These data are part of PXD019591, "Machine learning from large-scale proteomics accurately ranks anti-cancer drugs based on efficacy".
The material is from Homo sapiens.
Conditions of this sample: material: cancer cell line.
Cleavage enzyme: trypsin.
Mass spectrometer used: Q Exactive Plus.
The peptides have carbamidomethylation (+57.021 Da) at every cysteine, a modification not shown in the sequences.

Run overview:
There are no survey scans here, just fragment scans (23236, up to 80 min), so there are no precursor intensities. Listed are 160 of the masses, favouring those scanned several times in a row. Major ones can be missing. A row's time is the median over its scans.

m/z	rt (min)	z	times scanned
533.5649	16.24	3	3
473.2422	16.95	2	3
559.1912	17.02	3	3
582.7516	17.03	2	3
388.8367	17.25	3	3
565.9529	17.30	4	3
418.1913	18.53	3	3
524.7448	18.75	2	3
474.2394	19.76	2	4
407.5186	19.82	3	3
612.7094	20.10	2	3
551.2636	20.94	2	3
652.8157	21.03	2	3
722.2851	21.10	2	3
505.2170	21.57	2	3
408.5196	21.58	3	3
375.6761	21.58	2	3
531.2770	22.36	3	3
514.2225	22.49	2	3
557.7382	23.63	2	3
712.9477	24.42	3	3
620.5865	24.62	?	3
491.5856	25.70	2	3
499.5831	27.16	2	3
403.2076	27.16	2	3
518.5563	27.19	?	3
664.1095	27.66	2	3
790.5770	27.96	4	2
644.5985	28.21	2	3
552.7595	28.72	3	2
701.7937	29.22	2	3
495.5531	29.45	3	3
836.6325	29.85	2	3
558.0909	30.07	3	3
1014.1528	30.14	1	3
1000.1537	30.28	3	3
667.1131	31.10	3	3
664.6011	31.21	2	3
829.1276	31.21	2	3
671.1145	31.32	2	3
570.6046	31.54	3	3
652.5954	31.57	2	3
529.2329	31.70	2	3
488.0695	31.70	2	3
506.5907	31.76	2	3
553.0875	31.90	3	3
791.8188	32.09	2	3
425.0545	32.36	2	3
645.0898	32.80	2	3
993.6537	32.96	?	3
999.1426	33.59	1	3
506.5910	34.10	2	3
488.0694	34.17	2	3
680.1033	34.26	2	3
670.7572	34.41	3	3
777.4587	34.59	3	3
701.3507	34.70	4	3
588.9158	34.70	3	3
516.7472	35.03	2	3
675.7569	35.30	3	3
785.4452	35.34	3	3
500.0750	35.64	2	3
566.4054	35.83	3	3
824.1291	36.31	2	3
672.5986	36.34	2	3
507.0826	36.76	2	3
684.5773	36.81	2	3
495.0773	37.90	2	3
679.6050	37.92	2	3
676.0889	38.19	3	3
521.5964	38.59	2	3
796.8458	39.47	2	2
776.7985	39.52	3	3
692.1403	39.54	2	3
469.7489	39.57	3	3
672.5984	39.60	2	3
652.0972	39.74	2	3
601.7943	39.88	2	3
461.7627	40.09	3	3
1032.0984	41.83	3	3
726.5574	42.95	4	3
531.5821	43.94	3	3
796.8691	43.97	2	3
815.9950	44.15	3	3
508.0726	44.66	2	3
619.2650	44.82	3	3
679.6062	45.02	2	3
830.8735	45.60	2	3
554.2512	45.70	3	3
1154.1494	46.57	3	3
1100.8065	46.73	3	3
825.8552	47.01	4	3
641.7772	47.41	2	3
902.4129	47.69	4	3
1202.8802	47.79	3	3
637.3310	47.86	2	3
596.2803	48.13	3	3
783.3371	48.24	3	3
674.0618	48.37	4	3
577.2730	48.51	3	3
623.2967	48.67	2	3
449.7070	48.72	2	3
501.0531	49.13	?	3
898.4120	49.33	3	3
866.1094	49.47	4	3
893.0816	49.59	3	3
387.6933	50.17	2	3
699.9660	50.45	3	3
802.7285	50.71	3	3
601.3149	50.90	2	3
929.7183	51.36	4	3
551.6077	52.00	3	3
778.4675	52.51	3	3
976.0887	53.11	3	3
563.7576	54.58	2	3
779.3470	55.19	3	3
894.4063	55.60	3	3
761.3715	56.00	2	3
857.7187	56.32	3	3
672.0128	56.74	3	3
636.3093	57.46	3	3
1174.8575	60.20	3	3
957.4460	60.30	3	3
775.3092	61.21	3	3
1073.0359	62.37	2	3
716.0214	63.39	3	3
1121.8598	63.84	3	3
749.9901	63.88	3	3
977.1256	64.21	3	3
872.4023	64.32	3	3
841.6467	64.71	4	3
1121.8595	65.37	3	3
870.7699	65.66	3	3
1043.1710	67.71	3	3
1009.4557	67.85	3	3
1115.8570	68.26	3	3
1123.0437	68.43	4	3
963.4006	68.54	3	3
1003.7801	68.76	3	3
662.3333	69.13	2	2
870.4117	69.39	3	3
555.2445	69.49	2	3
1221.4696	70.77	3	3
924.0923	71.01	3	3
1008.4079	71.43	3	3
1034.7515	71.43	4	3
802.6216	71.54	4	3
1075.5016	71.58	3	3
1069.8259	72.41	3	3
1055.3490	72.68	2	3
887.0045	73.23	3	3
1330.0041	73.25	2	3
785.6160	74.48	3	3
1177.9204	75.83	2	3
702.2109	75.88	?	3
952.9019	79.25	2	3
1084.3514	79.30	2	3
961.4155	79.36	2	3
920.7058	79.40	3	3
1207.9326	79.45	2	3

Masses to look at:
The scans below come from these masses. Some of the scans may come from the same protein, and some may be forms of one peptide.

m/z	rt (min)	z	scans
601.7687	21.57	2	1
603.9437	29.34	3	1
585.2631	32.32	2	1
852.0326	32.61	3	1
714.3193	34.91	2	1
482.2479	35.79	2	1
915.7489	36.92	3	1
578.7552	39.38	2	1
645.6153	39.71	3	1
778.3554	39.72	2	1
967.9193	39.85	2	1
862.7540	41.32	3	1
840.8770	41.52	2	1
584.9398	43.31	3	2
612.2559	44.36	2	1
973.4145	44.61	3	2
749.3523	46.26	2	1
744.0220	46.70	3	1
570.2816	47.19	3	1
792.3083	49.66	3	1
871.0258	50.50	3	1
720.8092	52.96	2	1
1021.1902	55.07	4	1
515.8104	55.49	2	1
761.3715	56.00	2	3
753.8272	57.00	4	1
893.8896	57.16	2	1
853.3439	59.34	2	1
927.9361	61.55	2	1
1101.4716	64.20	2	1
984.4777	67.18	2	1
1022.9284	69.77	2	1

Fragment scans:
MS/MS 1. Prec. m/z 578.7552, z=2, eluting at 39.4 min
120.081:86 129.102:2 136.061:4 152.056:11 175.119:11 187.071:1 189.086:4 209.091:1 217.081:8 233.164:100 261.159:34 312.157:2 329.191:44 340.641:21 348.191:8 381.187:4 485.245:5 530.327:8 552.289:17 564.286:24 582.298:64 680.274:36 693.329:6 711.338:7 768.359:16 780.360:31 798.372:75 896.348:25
Assignments: 175.12 -> y1 +R, 329.19 -> y3 +PG, 680.27 -> y6 +PSS[Phospho], 340.64 -> y6^2+, 896.35 -> y8 +SE, 261.16 -> b2 +FL, 348.19 -> b3 +S, 485.25 -> y5-98, 582.30 -> y6-98, 711.34 -> y7-98, 798.37 -> y8-98, 233.16 -> a2, 189.09 -> int. SE-28, 217.08 -> int. SE, 120.08 -> Imm-F
Proposed peptides:
1. FLSEPSS[Phospho]PGR (prob. 80%)
2. FLSEPS[Phospho]SPGR (prob. 15%)
Too few site-determining ions to place the modification firmly.

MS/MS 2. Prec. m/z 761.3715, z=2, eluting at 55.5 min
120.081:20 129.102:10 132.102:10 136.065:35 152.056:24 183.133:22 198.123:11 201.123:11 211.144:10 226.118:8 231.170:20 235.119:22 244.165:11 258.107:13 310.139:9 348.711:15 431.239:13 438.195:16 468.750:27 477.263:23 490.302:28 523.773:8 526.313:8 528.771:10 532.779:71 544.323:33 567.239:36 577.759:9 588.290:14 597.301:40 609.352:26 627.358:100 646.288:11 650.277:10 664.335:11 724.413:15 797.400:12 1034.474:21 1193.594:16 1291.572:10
Assignments: 132.10 -> y1 +I, 231.17 -> y2 +V, 797.40 -> y7, 235.12 -> b2 +HP, 431.24 -> b4 +PV, 544.32 -> b5 +L, 1034.47 -> b9, 1291.57 -> b11 +QE, 646.29 -> b11^2+, 526.31 -> b5-18, 627.36 -> b6-98, 724.41 -> b7-98, 468.75 -> b9-98^2+, 532.78 -> b10-98^2+, 1193.59 -> b11-98, 597.30 -> b11-98^2+, 258.11 -> int. QE, 310.14 -> int. PPD, 438.20 -> int. PPDQ, 567.24 -> int. PPDQE
Proposed peptides:
1. HPPVLT[Phospho]PPDQEVI (prob. 99%)

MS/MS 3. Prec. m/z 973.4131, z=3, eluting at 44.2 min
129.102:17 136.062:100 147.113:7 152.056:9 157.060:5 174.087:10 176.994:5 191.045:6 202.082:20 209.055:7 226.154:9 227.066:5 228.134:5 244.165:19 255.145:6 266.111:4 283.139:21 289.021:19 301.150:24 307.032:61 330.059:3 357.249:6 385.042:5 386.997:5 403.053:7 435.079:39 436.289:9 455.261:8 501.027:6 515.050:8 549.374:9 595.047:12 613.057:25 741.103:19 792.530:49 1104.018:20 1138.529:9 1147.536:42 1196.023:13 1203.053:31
Assignments: 147.11 -> y1 +K, 244.17 -> y2 +P, 357.25 -> y3 +L, 792.53 -> y7, 202.08 -> b2 +NS, 301.15 -> b3 +V, 129.10 -> y1-18, 226.15 -> y2-18, 283.14 -> b3-18, 174.09 -> a2, 436.29 -> int. PPIK, 549.37 -> int. PPIKL
Proposed peptides:
1. NSVQS[Phospho]GESDSDEEEES[Phospho]KEPPIKLPK (prob. 25%)
2. NSVQSGES[Phospho]DSDEEEES[Phospho]KEPPIKLPK (prob. 20%)
3. NSVQSGESDS[Phospho]DEEEES[Phospho]KEPPIKLPK (prob. 20%)
4. NSVQS[Phospho]GES[Phospho]DSDEEEESKEPPIKLPK (prob. 10%)
Too few site-determining ions to place the modification firmly.

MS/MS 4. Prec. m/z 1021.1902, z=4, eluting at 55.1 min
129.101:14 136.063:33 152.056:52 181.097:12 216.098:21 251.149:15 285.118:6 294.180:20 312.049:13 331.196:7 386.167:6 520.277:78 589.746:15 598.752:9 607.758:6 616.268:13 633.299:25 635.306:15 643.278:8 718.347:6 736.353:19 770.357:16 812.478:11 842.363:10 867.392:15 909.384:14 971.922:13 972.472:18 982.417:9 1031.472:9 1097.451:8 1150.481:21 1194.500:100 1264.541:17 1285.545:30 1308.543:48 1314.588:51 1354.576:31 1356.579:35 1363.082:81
Assignments: 331.20 -> y3 +PSK, 633.30 -> y6 +GMN, 770.36 -> y7 +H, 1031.47 -> y9 +NF, 1150.48 -> y19^2+, 1264.54 -> y21^2+ +VE, 909.38 -> y23^3+ +PT, 251.15 -> b2 +LH, 635.31 -> b6, 736.35 -> b7 +T, 607.76 -> b12^2+, 1285.55 -> b13 +A, 643.28 -> b13^2+, 1356.58 -> b14 +A, 129.10 -> y1-18, 616.27 -> y6-17, 1314.59 -> y23-98^2+, 1354.58 -> y23-18^2+, 718.35 -> b7-18, 598.75 -> b12-18^2+, 216.10 -> int. SGA
Proposed peptides:
1. LHGPTETSSCSGAAPTVEMDEELHYAS[Phospho]LNFHGMNPSK (prob. 65%)
2. LHGPTETSSCSGAAPTVEMDEELHY[Phospho]ASLNFHGMNPSK (prob. 25%)
Too few site-determining ions to place the modification firmly.

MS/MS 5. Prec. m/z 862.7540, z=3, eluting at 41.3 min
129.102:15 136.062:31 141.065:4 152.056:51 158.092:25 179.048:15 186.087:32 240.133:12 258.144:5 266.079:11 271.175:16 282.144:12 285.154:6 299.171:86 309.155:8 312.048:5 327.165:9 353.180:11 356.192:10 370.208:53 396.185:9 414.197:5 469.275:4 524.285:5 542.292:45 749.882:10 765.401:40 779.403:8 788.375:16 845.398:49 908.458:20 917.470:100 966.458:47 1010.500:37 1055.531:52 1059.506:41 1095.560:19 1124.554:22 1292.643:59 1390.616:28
Assignments: 788.38 -> y7, 845.40 -> y8 +G, 1055.53 -> y10 +PI, 1390.62 -> y13 +PAS[Phospho], 966.46 -> y19^2+, 186.09 -> b2 +NA, 299.17 -> b3 +L, 370.21 -> b4 +A, 469.28 -> b5 +V, 129.10 -> y1-18, 258.14 -> y2-18, 414.20 -> y8-18^2+, 1124.55 -> y11-98, 1292.64 -> y13-98, 917.47 -> y19-98^2+, 1010.50 -> y21-98^2+, 1095.56 -> y23-98^2+, 282.14 -> b3-17, 353.18 -> b4-17, 158.09 -> a2, 271.18 -> a3, 309.16 -> int. PTQ-18, 327.17 -> int. PTQ, 542.29 -> int. PGTASK
Proposed peptides:
1. NALAVGEPGTASKPAS[Phospho]PIGGPTQEEK (prob. 90%)

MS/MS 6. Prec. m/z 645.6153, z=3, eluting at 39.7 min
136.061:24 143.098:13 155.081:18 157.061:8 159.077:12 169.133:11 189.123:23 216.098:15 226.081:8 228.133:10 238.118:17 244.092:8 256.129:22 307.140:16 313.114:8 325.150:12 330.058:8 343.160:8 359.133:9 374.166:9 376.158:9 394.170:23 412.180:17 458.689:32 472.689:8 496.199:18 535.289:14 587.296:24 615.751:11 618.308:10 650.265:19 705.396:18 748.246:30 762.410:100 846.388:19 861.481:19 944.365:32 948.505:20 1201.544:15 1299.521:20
Assignments: 189.12 -> y2 +AV, 618.31 -> y7, 748.25 -> b7, 944.37 -> b9 +PV, 472.69 -> b9^2+, 615.75 -> b12^2+ +SQA, 496.20 -> b5-98, 650.27 -> b7-98, 374.17 -> b8-98^2+, 846.39 -> b9-98, 1299.52 -> b13-18, 238.12 -> int. ASP-18, 256.13 -> int. ASP, 343.16 -> int. SPGT
Proposed peptides:
1. SMAHS[Phospho]PGPVSQASPGTSSAV (prob. 80%)
2. S[Phospho]MAHSPGPVSQASPGTSSAV (prob. 5%)
Too few site-determining ions to place the modification firmly.

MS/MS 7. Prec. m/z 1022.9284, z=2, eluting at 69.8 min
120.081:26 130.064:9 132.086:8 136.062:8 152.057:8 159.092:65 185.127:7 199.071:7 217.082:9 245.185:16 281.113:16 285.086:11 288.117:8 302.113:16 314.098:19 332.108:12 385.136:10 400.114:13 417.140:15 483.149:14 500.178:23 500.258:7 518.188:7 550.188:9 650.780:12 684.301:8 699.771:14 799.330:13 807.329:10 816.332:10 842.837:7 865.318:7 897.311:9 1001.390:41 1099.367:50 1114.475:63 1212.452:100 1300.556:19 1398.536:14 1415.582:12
Assignments: 245.19 -> y2 +LI, 500.26 -> b5, 897.31 -> b8 +S[Phospho]DD, 1099.37 -> b10 +SD, 550.19 -> b10^2+, 1212.45 -> b11 +I, 1398.54 -> b12 +W, 699.77 -> b12^2+, 865.32 -> b15^2+ +DDT, 684.30 -> b7-98, 799.33 -> b8-98, 1001.39 -> b10-98, 1114.48 -> b11-98, 1300.56 -> b12-98, 650.78 -> b12-98^2+, 1415.58 -> b13-98, 816.33 -> b15-98^2+, 185.13 -> int. AL, 199.07 -> int. DT-18, 217.08 -> int. DT, 288.12 -> int. DTA, 302.11 -> int. WD, 314.10 -> int. DDT-18, 332.11 -> int. DDT, 417.14 -> int. WDD, 518.19 -> int. WDDT, 159.09 -> Imm-W
Proposed peptides:
1. RGTGQS[Phospho]DDSDIWDDTALI (prob. 98%)

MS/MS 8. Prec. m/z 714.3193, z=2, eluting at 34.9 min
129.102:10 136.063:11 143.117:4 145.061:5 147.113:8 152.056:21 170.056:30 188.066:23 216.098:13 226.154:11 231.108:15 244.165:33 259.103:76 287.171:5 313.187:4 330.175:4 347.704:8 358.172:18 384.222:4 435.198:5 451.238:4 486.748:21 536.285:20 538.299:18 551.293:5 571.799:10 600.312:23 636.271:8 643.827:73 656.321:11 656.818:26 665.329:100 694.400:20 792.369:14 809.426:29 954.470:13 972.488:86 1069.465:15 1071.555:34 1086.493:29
Assignments: no assignments
Proposed peptides: no peptide assigned

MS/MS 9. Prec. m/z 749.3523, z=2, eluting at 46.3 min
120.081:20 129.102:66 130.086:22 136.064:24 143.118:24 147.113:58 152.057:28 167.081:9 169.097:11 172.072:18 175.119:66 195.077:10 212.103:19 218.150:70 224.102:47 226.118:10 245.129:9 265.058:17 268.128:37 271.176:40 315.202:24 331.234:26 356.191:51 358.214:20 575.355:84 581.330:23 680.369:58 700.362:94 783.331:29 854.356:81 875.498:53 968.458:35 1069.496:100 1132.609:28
Assignments: 147.11 -> y1 +K, 218.15 -> y2 +A, 331.23 -> y3 +I, 575.36 -> y5 +PF, 875.50 -> y8 +TQA, 1132.61 -> y10 +QE, 265.06 -> b2 +S[Phospho]P, 129.10 -> y1-18, 130.09 -> y1-17, 167.08 -> b2-98, 268.13 -> b3-98, 1069.50 -> b10-98, 700.36 -> p-98^2+, 169.10 -> int. AP, 245.13 -> int. PF, 358.21 -> int. PFI, 120.08 -> Imm-F
Proposed peptides:
1. S[Phospho]PTQETQAPFIAK (prob. 99%)

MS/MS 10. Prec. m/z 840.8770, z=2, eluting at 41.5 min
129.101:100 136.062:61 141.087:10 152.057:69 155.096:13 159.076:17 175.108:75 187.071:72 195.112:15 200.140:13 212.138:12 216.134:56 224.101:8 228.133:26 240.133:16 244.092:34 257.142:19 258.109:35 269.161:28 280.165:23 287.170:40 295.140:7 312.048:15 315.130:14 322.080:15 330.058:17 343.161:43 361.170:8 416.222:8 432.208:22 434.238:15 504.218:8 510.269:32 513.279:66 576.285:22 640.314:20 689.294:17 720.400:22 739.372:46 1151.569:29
Assignments: 175.11 -> y2 +GV, 361.17 -> y4 +GE, 432.21 -> y5 +A, 216.13 -> b2 +SK, 287.17 -> b3 +A, 343.16 -> y4-18, 269.16 -> b3-18, 510.27 -> b6-98, 720.40 -> b8-98, 1151.57 -> b13-98, 576.29 -> b13-98^2+, 640.31 -> b15-98^2+, 244.09 -> int. GEG, 258.11 -> int. EGA, 315.13 -> int. AGEG, 322.08 -> int. PGS[Phospho]
Proposed peptides:
1. SKAPGS[Phospho]PLSSEGAAGEGV (prob. 80%)
2. SKAPGSPLS[Phospho]SEGAAGEGV (prob. 5%)
Too few site-determining ions to place the modification firmly.

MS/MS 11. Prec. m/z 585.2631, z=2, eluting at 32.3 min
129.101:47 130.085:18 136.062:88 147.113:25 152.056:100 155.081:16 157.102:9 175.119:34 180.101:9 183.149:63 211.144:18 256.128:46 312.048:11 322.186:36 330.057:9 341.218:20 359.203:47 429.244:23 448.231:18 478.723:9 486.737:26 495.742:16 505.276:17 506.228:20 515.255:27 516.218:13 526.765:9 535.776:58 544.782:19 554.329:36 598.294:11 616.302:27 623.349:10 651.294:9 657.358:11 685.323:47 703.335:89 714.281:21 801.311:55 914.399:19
Assignments: 175.12 -> y1 +R, 359.20 -> y3 +PS, 714.28 -> y6 +TSS[Phospho], 801.31 -> y7 +S, 914.40 -> y8 +L, 506.23 -> y9^2+ +P, 256.13 -> b3 +TGP, 515.26 -> y5-98, 616.30 -> y6-98, 703.34 -> y7-98
Proposed peptides:
1. TGPLSTSS[Phospho]PSR (prob. 80%)
2. TGPLSTS[Phospho]SPSR (prob. 15%)
Too few site-determining ions to place the modification firmly.

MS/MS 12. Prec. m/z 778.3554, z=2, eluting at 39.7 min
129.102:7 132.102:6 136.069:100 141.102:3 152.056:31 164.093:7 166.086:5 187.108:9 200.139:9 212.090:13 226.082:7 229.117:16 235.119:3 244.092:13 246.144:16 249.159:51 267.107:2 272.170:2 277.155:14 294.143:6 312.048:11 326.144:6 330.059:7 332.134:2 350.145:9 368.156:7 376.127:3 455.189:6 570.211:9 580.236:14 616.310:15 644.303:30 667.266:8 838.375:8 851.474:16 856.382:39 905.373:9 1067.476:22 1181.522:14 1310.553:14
Assignments: 132.10 -> y1 +I, 246.14 -> y2 +N, 277.16 -> b2 +YL, 644.30 -> b5 +TEH, 856.38 -> b7 +PD, 1067.48 -> b9 +PN, 1181.52 -> b10 +N, 1310.55 -> b11 +E, 229.12 -> y2-17, 838.38 -> b7-18, 249.16 -> a2, 616.31 -> a5, 226.08 -> int. NE-18, 235.12 -> int. HP, 244.09 -> int. NE, 267.11 -> int. EH, 326.14 -> int. PNN, 350.15 -> int. HPD, 368.16 -> int. TEH, 455.19 -> int. PNNE, 667.27 -> int. PDPNNE
Proposed peptides:
1. YLTEHPDPNNENI (prob. 99%)

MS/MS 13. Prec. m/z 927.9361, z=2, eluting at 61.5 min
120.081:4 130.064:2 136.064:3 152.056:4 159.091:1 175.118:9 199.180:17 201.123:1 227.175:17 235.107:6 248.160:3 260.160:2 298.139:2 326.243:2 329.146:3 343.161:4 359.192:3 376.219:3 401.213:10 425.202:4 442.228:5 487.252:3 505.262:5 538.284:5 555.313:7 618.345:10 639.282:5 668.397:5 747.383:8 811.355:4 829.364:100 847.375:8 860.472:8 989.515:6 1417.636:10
Assignments: 248.16 -> y2 +TK, 376.22 -> y3 +Q, 505.26 -> y4 +E, 618.35 -> y5 +L, 747.38 -> y6 +E, 860.47 -> y7 +L, 989.52 -> y8 +E, 227.18 -> b2 +LL, 359.19 -> y3-17, 487.25 -> y4-18, 1417.64 -> y12-98, 199.18 -> a2
Proposed peptides:
1. LLLDS[Phospho]DEELELEQTK (prob. 99%)

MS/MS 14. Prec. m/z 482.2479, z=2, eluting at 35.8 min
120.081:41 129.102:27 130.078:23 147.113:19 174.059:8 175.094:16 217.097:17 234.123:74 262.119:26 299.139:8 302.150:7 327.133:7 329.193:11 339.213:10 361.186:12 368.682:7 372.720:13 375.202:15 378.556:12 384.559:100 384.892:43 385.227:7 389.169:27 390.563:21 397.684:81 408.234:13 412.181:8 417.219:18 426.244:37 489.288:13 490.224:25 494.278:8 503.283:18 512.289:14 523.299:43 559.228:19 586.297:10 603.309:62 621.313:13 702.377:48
Assignments: 147.11 -> y1 +K, 375.20 -> y3 +NN, 490.22 -> y4 +D, 603.31 -> y5 +I, 702.38 -> y6 +V, 262.12 -> b2 +NF, 361.19 -> b3 +V, 129.10 -> y1-18, 234.12 -> a2, 120.08 -> Imm-F
Proposed peptides:
1. NFVIDNNK (prob. 99%)

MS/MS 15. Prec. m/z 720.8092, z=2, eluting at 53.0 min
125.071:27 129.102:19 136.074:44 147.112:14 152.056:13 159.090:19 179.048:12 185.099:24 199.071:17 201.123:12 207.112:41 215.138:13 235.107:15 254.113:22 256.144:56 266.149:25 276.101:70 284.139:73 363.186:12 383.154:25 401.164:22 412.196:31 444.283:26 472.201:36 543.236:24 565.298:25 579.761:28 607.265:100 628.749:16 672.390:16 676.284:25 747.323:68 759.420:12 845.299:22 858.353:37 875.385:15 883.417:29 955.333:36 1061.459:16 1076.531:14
Assignments: 179.05 -> y1 +C, 276.10 -> y2 +P, 607.27 -> y5 +PPH, 845.30 -> y7 +AS[Phospho], 628.75 -> y10^2+ +PWQ, 676.28 -> y6-98, 747.32 -> y7-98, 875.39 -> y8-98, 1061.46 -> y9-98, 579.76 -> y10-98^2+, 412.20 -> int. PWQ, 159.09 -> Imm-W
Proposed peptides:
1. LAPWQAS[Phospho]PPHPC (prob. 99%)

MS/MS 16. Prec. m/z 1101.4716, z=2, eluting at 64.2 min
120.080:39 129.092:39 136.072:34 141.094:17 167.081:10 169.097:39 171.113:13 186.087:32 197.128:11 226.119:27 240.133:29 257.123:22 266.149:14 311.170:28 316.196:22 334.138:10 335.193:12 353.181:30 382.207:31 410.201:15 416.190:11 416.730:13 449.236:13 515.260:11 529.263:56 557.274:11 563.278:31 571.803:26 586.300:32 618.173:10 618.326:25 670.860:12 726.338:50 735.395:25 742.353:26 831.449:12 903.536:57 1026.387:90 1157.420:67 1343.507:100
Assignments: 335.19 -> y3 +STK, 449.24 -> y4 +N, 563.28 -> y5 +N, 726.34 -> y6 +Y, 1026.39 -> y8 +GY[Phospho], 1157.42 -> y9 +M, 1343.51 -> y10 +W, 171.11 -> b2 +LG, 410.20 -> b5-17, 557.27 -> b6-17, 742.35 -> b8-18, 186.09 -> int. GQ, 257.12 -> int. AGQ, 334.14 -> int. FGE, 618.17 -> int. WMGY[Phospho], 120.08 -> Imm-F
Proposed peptides:
1. LGAGQFGEVWMGY[Phospho]YNNSTK (prob. 90%)

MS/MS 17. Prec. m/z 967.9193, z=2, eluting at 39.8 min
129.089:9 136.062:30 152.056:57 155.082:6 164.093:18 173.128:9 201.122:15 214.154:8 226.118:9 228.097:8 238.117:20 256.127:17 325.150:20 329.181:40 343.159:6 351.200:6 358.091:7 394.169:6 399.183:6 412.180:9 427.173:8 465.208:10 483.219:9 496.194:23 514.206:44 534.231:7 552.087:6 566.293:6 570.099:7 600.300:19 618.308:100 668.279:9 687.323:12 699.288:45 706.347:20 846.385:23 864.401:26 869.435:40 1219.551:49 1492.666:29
Assignments: 618.31 -> y7, 427.17 -> b4, 514.21 -> b5 +S, 668.28 -> b7 +PG, 864.40 -> b9 +PV, 600.30 -> y7-18, 687.32 -> y8-98, 496.19 -> b5-18, 846.39 -> b9-18, 1219.55 -> b13-98, 399.18 -> a4, 155.08 -> int. PG, 238.12 -> int. PGT-18, 256.13 -> int. PGT, 343.16 -> int. PGTS, 351.20 -> int. PGPV, 566.29 -> int. PGPVSQ
Proposed peptides:
1. SMAHSPGPVSQAS[Phospho]PGTSSAV (prob. 70%)
2. SMAHSPGPVS[Phospho]QASPGTSSAV (prob. 15%)
Too few site-determining ions to place the modification firmly.

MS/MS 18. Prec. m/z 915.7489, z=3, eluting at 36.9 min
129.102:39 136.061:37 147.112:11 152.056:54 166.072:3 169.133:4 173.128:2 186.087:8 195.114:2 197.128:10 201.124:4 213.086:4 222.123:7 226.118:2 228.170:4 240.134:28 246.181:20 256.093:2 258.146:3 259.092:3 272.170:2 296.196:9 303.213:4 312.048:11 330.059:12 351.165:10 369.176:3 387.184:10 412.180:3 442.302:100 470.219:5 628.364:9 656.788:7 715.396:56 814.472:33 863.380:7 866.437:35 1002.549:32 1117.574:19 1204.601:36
Assignments: 147.11 -> y1 +K, 246.18 -> y2 +V, 173.13 -> y3^2+ +V, 442.30 -> y4 +P, 628.36 -> y6 +AD, 715.40 -> y7 +S, 814.47 -> y8 +V, 1002.55 -> y10 +ST, 1117.57 -> y11 +D, 1204.60 -> y12 +S, 258.15 -> b2 +EK, 387.18 -> b3 +E, 129.10 -> y1-18, 228.17 -> y2-18, 240.13 -> b2-18, 369.18 -> b3-18, 169.13 -> int. PV-28, 197.13 -> int. PV, 201.12 -> int. LS, 213.09 -> int. DP, 259.09 -> int. EE, 296.20 -> int. PVV
Proposed peptides:
1. EKEEETKTS[Phospho]NGDLSDSTVSADPVVK (prob. 45%)
2. EKEEET[Phospho]KTSNGDLSDSTVSADPVVK (prob. 25%)
3. EKEEETKT[Phospho]SNGDLSDSTVSADPVVK (prob. 20%)
Too few site-determining ions to place the modification firmly.

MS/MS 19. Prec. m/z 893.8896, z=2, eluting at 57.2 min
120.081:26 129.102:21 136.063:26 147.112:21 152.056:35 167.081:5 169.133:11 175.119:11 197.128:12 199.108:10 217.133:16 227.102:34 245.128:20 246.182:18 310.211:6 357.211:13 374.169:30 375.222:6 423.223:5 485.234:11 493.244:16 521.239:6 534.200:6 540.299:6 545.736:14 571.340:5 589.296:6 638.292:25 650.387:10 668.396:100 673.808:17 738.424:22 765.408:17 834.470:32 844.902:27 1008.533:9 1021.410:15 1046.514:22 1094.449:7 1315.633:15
Assignments: 147.11 -> y1 +K, 246.18 -> y2 +V, 375.22 -> y3 +E, 571.34 -> y5 +PV, 668.40 -> y6 +P, 245.13 -> b2 +FP, 374.17 -> b3 +E, 521.24 -> b4 +F, 129.10 -> y1-18, 357.21 -> y3-18, 650.39 -> y6-18, 834.47 -> y8-98, 1008.53 -> y10-98, 1315.63 -> y12-98, 1021.41 -> b9-98, 217.13 -> a2, 493.24 -> a4, 844.90 -> p-98^2+, 169.13 -> int. PV-28, 197.13 -> int. PV, 199.11 -> int. PE-28, 227.10 -> int. PE, 423.22 -> int. PPVE, 534.20 -> int. PEFC, 120.08 -> Imm-F
Proposed peptides:
1. FPEFCSSPS[Phospho]PPVEVK (prob. 75%)
2. FPEFCSS[Phospho]PSPPVEVK (prob. 15%)
3. FPEFCS[Phospho]SPSPPVEVK (prob. 5%)
Too few site-determining ions to place the modification firmly.

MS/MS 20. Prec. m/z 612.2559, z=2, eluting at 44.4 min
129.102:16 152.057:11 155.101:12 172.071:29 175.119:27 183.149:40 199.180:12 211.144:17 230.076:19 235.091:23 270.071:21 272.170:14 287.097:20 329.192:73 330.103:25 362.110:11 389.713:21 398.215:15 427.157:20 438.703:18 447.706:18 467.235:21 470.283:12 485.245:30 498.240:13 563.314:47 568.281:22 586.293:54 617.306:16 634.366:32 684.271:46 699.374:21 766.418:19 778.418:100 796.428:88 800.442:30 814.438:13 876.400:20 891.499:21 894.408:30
Assignments: no assignments
Proposed peptides: not identified

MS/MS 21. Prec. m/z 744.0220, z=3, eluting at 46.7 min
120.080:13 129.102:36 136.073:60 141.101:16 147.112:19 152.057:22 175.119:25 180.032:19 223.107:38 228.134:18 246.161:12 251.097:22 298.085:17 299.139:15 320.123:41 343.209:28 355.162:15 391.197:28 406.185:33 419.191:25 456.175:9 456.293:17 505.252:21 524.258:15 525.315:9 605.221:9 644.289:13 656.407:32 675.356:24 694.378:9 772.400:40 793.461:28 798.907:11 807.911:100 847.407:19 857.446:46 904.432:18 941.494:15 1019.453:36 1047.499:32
Assignments: 175.12 -> y1 +R, 246.16 -> y2 +A, 343.21 -> y3 +P, 456.29 -> y4 +L, 656.41 -> y6 +SI, 793.46 -> y7 +H, 525.32 -> y9^2+ +KQ, 772.40 -> y13^2+, 807.91 -> y14^2+ +A, 857.45 -> y15^2+ +V, 798.91 -> y14-18^2+, 941.49 -> y17-98^2+, 320.12 -> b3-98, 419.19 -> b4-98, 1019.45 -> b18-18^2+, 223.11 -> a2, 136.07 -> Imm-Y
Proposed peptides:
1. SYS[Phospho]VVASEYDKQHSILPAR (prob. 95%)

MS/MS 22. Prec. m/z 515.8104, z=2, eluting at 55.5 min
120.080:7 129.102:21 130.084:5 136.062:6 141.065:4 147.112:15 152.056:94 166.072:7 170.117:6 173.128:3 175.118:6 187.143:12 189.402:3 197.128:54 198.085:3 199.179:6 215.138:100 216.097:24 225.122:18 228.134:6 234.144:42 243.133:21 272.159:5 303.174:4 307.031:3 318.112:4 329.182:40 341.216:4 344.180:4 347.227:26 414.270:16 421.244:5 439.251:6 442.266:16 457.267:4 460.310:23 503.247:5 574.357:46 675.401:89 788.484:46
Assignments: 147.11 -> y1 +K, 234.14 -> y2 +S, 347.23 -> y3 +L, 460.31 -> y4 +L, 574.36 -> y5 +N, 675.40 -> y6 +T, 788.48 -> y7 +L, 243.13 -> b2 +EL, 457.27 -> b4 +LT, 129.10 -> y1-18, 130.08 -> y1-17, 225.12 -> b2-18, 439.25 -> b4-18, 215.14 -> a2, 198.09 -> int. TN-18, 216.10 -> int. TN, 228.13 -> int. NL, 329.18 -> int. LTN, 341.22 -> int. NLL, 442.27 -> int. LLTN
Proposed peptides:
1. ELLTNLLSK (prob. 99%)

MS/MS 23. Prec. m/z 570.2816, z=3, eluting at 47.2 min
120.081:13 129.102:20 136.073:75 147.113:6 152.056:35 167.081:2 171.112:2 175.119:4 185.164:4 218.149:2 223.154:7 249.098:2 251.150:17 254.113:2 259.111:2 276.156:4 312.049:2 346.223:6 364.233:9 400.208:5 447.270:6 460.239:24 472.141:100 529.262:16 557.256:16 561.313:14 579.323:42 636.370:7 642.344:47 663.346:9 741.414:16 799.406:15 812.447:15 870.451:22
Assignments: 147.11 -> y1 +K, 276.16 -> y2 +E, 460.24 -> y4 +PS, 251.15 -> b2 +HL, 364.23 -> b3 +I, 579.32 -> b5 +TN, 799.41 -> b7 +YG, 400.21 -> b7^2+, 870.45 -> b8 +A, 129.10 -> y1-18, 529.26 -> y5-98, 642.34 -> y6-98, 741.41 -> y7-98, 812.45 -> y8-98, 346.22 -> b3-18, 447.27 -> b4-18, 561.31 -> b5-18, 223.15 -> a2, 171.11 -> int. AV, 136.07 -> Imm-Y
Proposed peptides:
1. HLITNYGAVLS[Phospho]PSEK (prob. 99%)

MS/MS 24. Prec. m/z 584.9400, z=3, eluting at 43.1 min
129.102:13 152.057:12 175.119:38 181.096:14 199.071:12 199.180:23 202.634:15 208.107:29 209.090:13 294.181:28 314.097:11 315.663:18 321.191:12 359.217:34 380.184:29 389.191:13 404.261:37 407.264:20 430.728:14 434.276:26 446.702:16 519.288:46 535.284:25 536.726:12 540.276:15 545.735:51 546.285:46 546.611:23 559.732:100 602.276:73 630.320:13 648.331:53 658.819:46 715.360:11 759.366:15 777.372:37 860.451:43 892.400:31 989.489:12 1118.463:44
Assignments: 175.12 -> y1 +R, 404.26 -> y3 +TK, 202.63 -> y3^2+, 519.29 -> y4 +D, 648.33 -> y5 +E, 777.37 -> y6 +E, 389.19 -> y6^2+, 892.40 -> y7 +D, 446.70 -> y7^2+, 630.32 -> y5-18, 315.66 -> y5-18^2+, 759.37 -> y6-18, 380.18 -> y6-18^2+, 545.74 -> y9-98^2+, 602.28 -> y10-98^2+, 658.82 -> y11-98^2+, 715.36 -> y12-98^2+, 208.11 -> b2-18, 209.09 -> b2-17, 321.19 -> b3-18, 434.28 -> b4-18
Proposed peptides:
1. QPLLLS[Phospho]EDEEDTKR (prob. 99%)

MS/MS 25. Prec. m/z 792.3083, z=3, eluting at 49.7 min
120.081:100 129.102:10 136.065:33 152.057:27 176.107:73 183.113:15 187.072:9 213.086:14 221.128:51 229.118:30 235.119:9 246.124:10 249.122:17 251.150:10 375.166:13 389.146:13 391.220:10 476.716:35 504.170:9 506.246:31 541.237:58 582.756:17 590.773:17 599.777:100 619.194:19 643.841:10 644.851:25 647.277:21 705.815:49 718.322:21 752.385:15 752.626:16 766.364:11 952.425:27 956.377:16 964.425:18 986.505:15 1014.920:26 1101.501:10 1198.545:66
Assignments: 964.43 -> y8, 1101.50 -> y9 +H, 1198.55 -> y10 +P, 599.78 -> y10^2+, 705.82 -> y12^2+ +PD, 249.12 -> b2 +FT, 229.12 -> y2-18, 590.77 -> y10-18^2+, 375.17 -> b4-98, 221.13 -> a2, 187.07 -> int. GE, 213.09 -> int. DP, 235.12 -> int. PH, 391.22 -> int. PHR, 506.25 -> int. DPHR, 718.32 -> int. PDPHRD, 766.36 -> int. PHRDPY, 120.08 -> Imm-F
Proposed peptides:
1. FTGS[Phospho]FDDDPDPHRDPYGEEV (prob. 90%)

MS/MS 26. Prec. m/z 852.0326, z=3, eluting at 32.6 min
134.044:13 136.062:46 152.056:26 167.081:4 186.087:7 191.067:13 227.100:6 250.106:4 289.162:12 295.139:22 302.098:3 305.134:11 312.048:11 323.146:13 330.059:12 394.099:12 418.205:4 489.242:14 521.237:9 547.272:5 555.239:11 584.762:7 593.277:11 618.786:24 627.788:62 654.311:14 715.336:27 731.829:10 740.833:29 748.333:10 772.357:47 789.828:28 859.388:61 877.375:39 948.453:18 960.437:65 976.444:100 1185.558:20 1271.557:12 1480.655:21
Assignments: 289.16 -> y2 +NR, 418.21 -> y3 +E, 489.24 -> y4 +A, 715.34 -> y6 +PE, 772.36 -> y7 +G, 859.39 -> y8 +S, 960.44 -> y9 +T, 1185.56 -> y11 +PQ, 593.28 -> y11^2+, 789.83 -> y14^2+ +PES[Phospho], 186.09 -> b2 +GQ, 323.15 -> b3 +H, 748.33 -> b7, 877.38 -> b8 +E, 976.44 -> b9 +V, 584.76 -> y11-17^2+, 627.79 -> y12-98^2+, 1480.66 -> y14-98, 740.83 -> y14-98^2+, 305.13 -> b3-18, 1271.56 -> b12-98, 948.45 -> a9, 227.10 -> int. PE, 394.10 -> int. PES[Phospho], 555.24 -> int. PAQEE, 654.31 -> int. PAQEEV
Proposed peptides:
1. GQHPAQEEVPES[Phospho]PQTSGPEAENR (prob. 99%)

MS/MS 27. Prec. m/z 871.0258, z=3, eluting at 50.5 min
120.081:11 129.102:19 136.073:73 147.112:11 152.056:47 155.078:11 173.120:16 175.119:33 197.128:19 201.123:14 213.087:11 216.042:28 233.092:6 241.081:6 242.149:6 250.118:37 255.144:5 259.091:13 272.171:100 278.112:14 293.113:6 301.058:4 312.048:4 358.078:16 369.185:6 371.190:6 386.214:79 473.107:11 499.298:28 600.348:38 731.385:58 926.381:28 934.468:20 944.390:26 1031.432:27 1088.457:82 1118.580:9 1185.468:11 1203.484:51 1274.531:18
Assignments: 175.12 -> y1 +R, 272.17 -> y2 +P, 386.21 -> y3 +N, 499.30 -> y4 +L, 600.35 -> y5 +T, 731.39 -> y6 +M, 1031.43 -> y8 +GY[Phospho], 1088.46 -> y9 +G, 1203.48 -> y10 +D, 1274.53 -> y11 +A, 1185.47 -> y20^2+, 242.15 -> b2 +QL, 371.19 -> b3 +E, 944.39 -> b8, 255.14 -> y2-17, 369.19 -> y3-17, 926.38 -> b8-18, 241.08 -> int. EE-18, 259.09 -> int. EE, 293.11 -> int. YE, 301.06 -> int. GY[Phospho], 358.08 -> int. GGY[Phospho], 473.11 -> int. DGGY[Phospho], 216.04 -> Imm-Y(ph)
Proposed peptides:
1. QLEETNNDYETADGGY[Phospho]MTLNPR (prob. 99%)

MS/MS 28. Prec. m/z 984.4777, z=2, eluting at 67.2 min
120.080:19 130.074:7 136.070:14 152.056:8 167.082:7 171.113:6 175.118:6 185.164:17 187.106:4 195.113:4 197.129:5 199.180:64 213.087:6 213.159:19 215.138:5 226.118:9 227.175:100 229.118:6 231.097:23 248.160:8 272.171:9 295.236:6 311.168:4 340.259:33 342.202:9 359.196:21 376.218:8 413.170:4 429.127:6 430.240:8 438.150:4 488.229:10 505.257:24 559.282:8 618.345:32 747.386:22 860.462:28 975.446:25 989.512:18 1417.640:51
Relative to scan 13, the neutral mass is about 113.08 Da heavier. Recurring here: that scan's b2, y2, y3, y4, y5, y6, y7 and y8.
Assignments: 248.16 -> y2 +TK, 376.22 -> y3 +Q, 505.26 -> y4 +E, 618.35 -> y5 +L, 747.39 -> y6 +E, 860.46 -> y7 +L, 989.51 -> y8 +E, 227.18 -> b2 +IL, 340.26 -> b3 +L, 488.23 -> y4-17, 1417.64 -> y12-98, 199.18 -> a2, 229.12 -> int. LD, 342.20 -> int. LLD
Proposed peptides:
1. ILLLDS[Phospho]DEELELEQTK (prob. 99%)

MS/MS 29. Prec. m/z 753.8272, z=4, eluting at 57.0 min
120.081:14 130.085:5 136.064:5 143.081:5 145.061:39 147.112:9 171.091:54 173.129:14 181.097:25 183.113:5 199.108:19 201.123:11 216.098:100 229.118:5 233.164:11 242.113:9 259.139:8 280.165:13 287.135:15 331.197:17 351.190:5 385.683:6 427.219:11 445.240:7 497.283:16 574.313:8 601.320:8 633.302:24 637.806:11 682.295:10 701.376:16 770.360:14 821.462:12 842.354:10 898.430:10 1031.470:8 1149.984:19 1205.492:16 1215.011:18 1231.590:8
Assignments: 147.11 -> y1 +K, 331.20 -> y3 +PS, 445.24 -> y4 +N, 633.30 -> y6 +GM, 770.36 -> y7 +H, 385.68 -> y7^2+, 1031.47 -> y9 +NF, 1231.59 -> y11 +SL, 145.06 -> b2 +SG, 216.10 -> b3 +A, 287.14 -> b4 +A, 130.09 -> y1-17, 259.14 -> a4, 143.08 -> int. AA, 173.13 -> int. TV-28, 181.10 -> int. PT-18, 183.11 -> int. TV-18, 199.11 -> int. PT, 201.12 -> int. TV, 229.12 -> int. VE, 427.22 -> int. PTVE, 120.08 -> Imm-F
Proposed peptides:
1. SGAAPTVEMDEELHY[Phospho]ASLNFHGMNPSK (prob. 65%)
2. SGAAPT[Phospho]VEMDEELHYASLNFHGMNPSK (prob. 15%)
3. SGAAPTVEMDEELHYAS[Phospho]LNFHGMNPSK (prob. 5%)
Too few site-determining ions to place the modification firmly.

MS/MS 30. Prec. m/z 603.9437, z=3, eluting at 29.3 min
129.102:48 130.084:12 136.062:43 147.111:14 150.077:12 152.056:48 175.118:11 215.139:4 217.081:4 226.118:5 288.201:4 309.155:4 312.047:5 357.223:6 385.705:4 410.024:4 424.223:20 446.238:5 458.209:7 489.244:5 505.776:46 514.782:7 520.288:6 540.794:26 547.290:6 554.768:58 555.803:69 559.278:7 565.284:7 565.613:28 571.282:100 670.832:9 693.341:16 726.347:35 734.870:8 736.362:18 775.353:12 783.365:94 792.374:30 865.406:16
Assignments: 147.11 -> y1 +K, 520.29 -> b4, 736.36 -> b6 +SE, 865.41 -> b7 +E, 554.77 -> b9^2+ +SR, 775.35 -> b12^2+ +PYT[Phospho], 129.10 -> y1-18, 130.08 -> y1-17, 424.22 -> y7-98^2+, 726.35 -> b12-98^2+, 783.37 -> b13-98^2+, 571.28 -> p-98^3+, 217.08 -> int. SE
Proposed peptides:
1. RLYSSEESRPYT[Phospho]NK (prob. 60%)
2. RLYSSEES[Phospho]RPYTNK (prob. 25%)
Too few site-determining ions to place the modification firmly.

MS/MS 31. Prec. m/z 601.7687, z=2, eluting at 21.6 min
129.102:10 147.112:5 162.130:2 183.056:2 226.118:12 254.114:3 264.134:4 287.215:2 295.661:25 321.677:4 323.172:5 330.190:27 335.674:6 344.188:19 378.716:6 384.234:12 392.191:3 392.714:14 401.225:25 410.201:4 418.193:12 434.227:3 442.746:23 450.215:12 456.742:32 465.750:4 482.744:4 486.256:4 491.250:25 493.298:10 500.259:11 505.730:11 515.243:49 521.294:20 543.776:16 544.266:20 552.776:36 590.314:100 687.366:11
Assignments: 418.19 -> y4, 515.24 -> y5 +P, 384.23 -> b3 +RLN, 521.29 -> b4 +H, 505.73 -> b8^2+, 590.31 -> b5-98, 295.66 -> b5-98^2+, 687.37 -> b6-98, 344.19 -> b6-98^2+, 392.71 -> b7-98^2+, 456.74 -> b8-98^2+, 500.26 -> b9-98^2+, 493.30 -> a4, 552.78 -> p-98^2+, 226.12 -> int. PQ, 323.17 -> int. PPQ, 410.20 -> int. PPQS
Proposed peptides:
1. RLNHS[Phospho]PPQSS (prob. 99%)

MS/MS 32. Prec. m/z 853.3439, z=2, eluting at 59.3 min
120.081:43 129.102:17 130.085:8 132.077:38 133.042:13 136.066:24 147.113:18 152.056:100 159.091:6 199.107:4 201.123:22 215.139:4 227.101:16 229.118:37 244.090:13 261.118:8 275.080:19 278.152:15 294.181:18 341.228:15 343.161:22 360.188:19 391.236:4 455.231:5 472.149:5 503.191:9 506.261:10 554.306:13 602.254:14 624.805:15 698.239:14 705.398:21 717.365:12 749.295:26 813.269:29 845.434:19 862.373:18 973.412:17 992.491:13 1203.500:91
Assignments: 147.11 -> y1 +K, 278.15 -> y2 +M, 391.24 -> y3 +I, 506.26 -> y4 +D, 749.30 -> y5 +Y[Phospho], 862.37 -> y6 +L, 1203.50 -> y9 +PDE, 602.25 -> y9^2+, 229.12 -> b2 +VE, 343.16 -> b3 +N, 503.19 -> b4 +C, 129.10 -> y1-18, 130.09 -> y1-17, 973.41 -> y7-18, 698.24 -> b6-17, 201.12 -> a2, 472.15 -> int. LY[Phospho]D, 813.27 -> int. PDELY[Phospho]D, 133.04 -> Imm-C(cam)
Proposed peptides:
1. VENCPDELY[Phospho]DIMK (prob. 99%)

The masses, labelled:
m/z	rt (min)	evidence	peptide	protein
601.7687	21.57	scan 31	RLNHS[Phospho]PPQSS	RBM26
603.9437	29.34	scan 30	RLYSSEESRPYT[Phospho]NK (site uncertain)	CDK13
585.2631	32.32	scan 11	TGPLSTSS[Phospho]PSR (site uncertain)	SLX4
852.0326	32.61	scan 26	GQHPAQEEVPES[Phospho]PQTSGPEAENR	RCSD1
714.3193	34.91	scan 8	unknown	-
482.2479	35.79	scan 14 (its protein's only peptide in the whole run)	NFVIDNNK	CSDE1 (rests on one peptide)
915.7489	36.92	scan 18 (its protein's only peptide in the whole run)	EKEEETKTS[Phospho]NGDLSDSTVSADPVVK (site uncertain)	WASHC4 (rests on one peptide)
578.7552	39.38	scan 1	FLSEPSS[Phospho]PGR (site uncertain)	VIRMA
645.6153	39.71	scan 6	SMAHS[Phospho]PGPVSQASPGTSSAV (site uncertain)	MICAL1
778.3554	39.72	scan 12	YLTEHPDPNNENI	PRPF8
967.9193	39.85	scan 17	SMAHSPGPVSQAS[Phospho]PGTSSAV (site uncertain)	MICAL1
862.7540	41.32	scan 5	NALAVGEPGTASKPAS[Phospho]PIGGPTQEEK	EP400
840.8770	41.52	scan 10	SKAPGS[Phospho]PLSSEGAAGEGV (site uncertain)	RCSD1
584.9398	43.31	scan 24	QPLLLS[Phospho]EDEEDTKR	EIF3CL (or a close relative)
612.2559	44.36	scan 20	unknown	-
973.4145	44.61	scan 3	NSVQS[Phospho]GESDSDEEEES[Phospho]KEPPIKLPK (only a guess)	MYCBP2, if the peptide is right
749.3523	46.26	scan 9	S[Phospho]PTQETQAPFIAK	ZNF185 (or a close relative)
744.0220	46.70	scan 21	SYS[Phospho]VVASEYDKQHSILPAR	MYCBP2
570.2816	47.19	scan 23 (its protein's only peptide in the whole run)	HLITNYGAVLS[Phospho]PSEK	IRAK3 (rests on one peptide)
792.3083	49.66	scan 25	FTGS[Phospho]FDDDPDPHRDPYGEEV	SEC16A
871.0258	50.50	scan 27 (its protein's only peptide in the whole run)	QLEETNNDYETADGGY[Phospho]MTLNPR	FCGR2A (rests on one peptide)
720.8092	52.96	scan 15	LAPWQAS[Phospho]PPHPC	SLX4
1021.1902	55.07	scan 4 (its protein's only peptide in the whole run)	LHGPTETSSCSGAAPTVEMDEELHYAS[Phospho]LNFHGMNPSK (site uncertain)	CD33 (rests on one peptide)
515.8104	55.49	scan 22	ELLTNLLSK	XPO4
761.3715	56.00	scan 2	HPPVLT[Phospho]PPDQEVI	PRKCB
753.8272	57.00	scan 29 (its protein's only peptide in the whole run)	SGAAPTVEMDEELHY[Phospho]ASLNFHGMNPSK (site uncertain)	CD33 (rests on one peptide)
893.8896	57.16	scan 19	FPEFCSSPS[Phospho]PPVEVK (site uncertain)	INTS3
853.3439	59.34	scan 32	VENCPDELY[Phospho]DIMK	LYN
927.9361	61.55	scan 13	LLLDS[Phospho]DEELELEQTK	SLX4
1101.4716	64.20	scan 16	LGAGQFGEVWMGY[Phospho]YNNSTK	LYN
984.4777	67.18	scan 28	ILLLDS[Phospho]DEELELEQTK	SLX4
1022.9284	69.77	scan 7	RGTGQS[Phospho]DDSDIWDDTALI	SMN1

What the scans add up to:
- Scans 4 and 29: 2 peptides of Myeloid cell surface antigen CD33 (CD33, P20138). These scans cover residues 316-352 of its 364 residues.
- Scans 10 and 26: 2 peptides of CapZ-interacting protein (RCSD1, Q6JBY9). These scans cover residues 211-228 and 273-295 of its 416 residues.
- Scans 11, 13, 15 and 28: 4 peptides of Structure-specific endonuclease subunit SLX4 (SLX4, Q8IY92). These scans cover residues 1022-1033, 1152-1167 and 1446-1456 of its 1834 residues.
- Scans 16 and 32: 2 peptides of Tyrosine-protein kinase Lyn (LYN, P07948). These scans cover residues 253-271 and 465-477 of its 512 residues.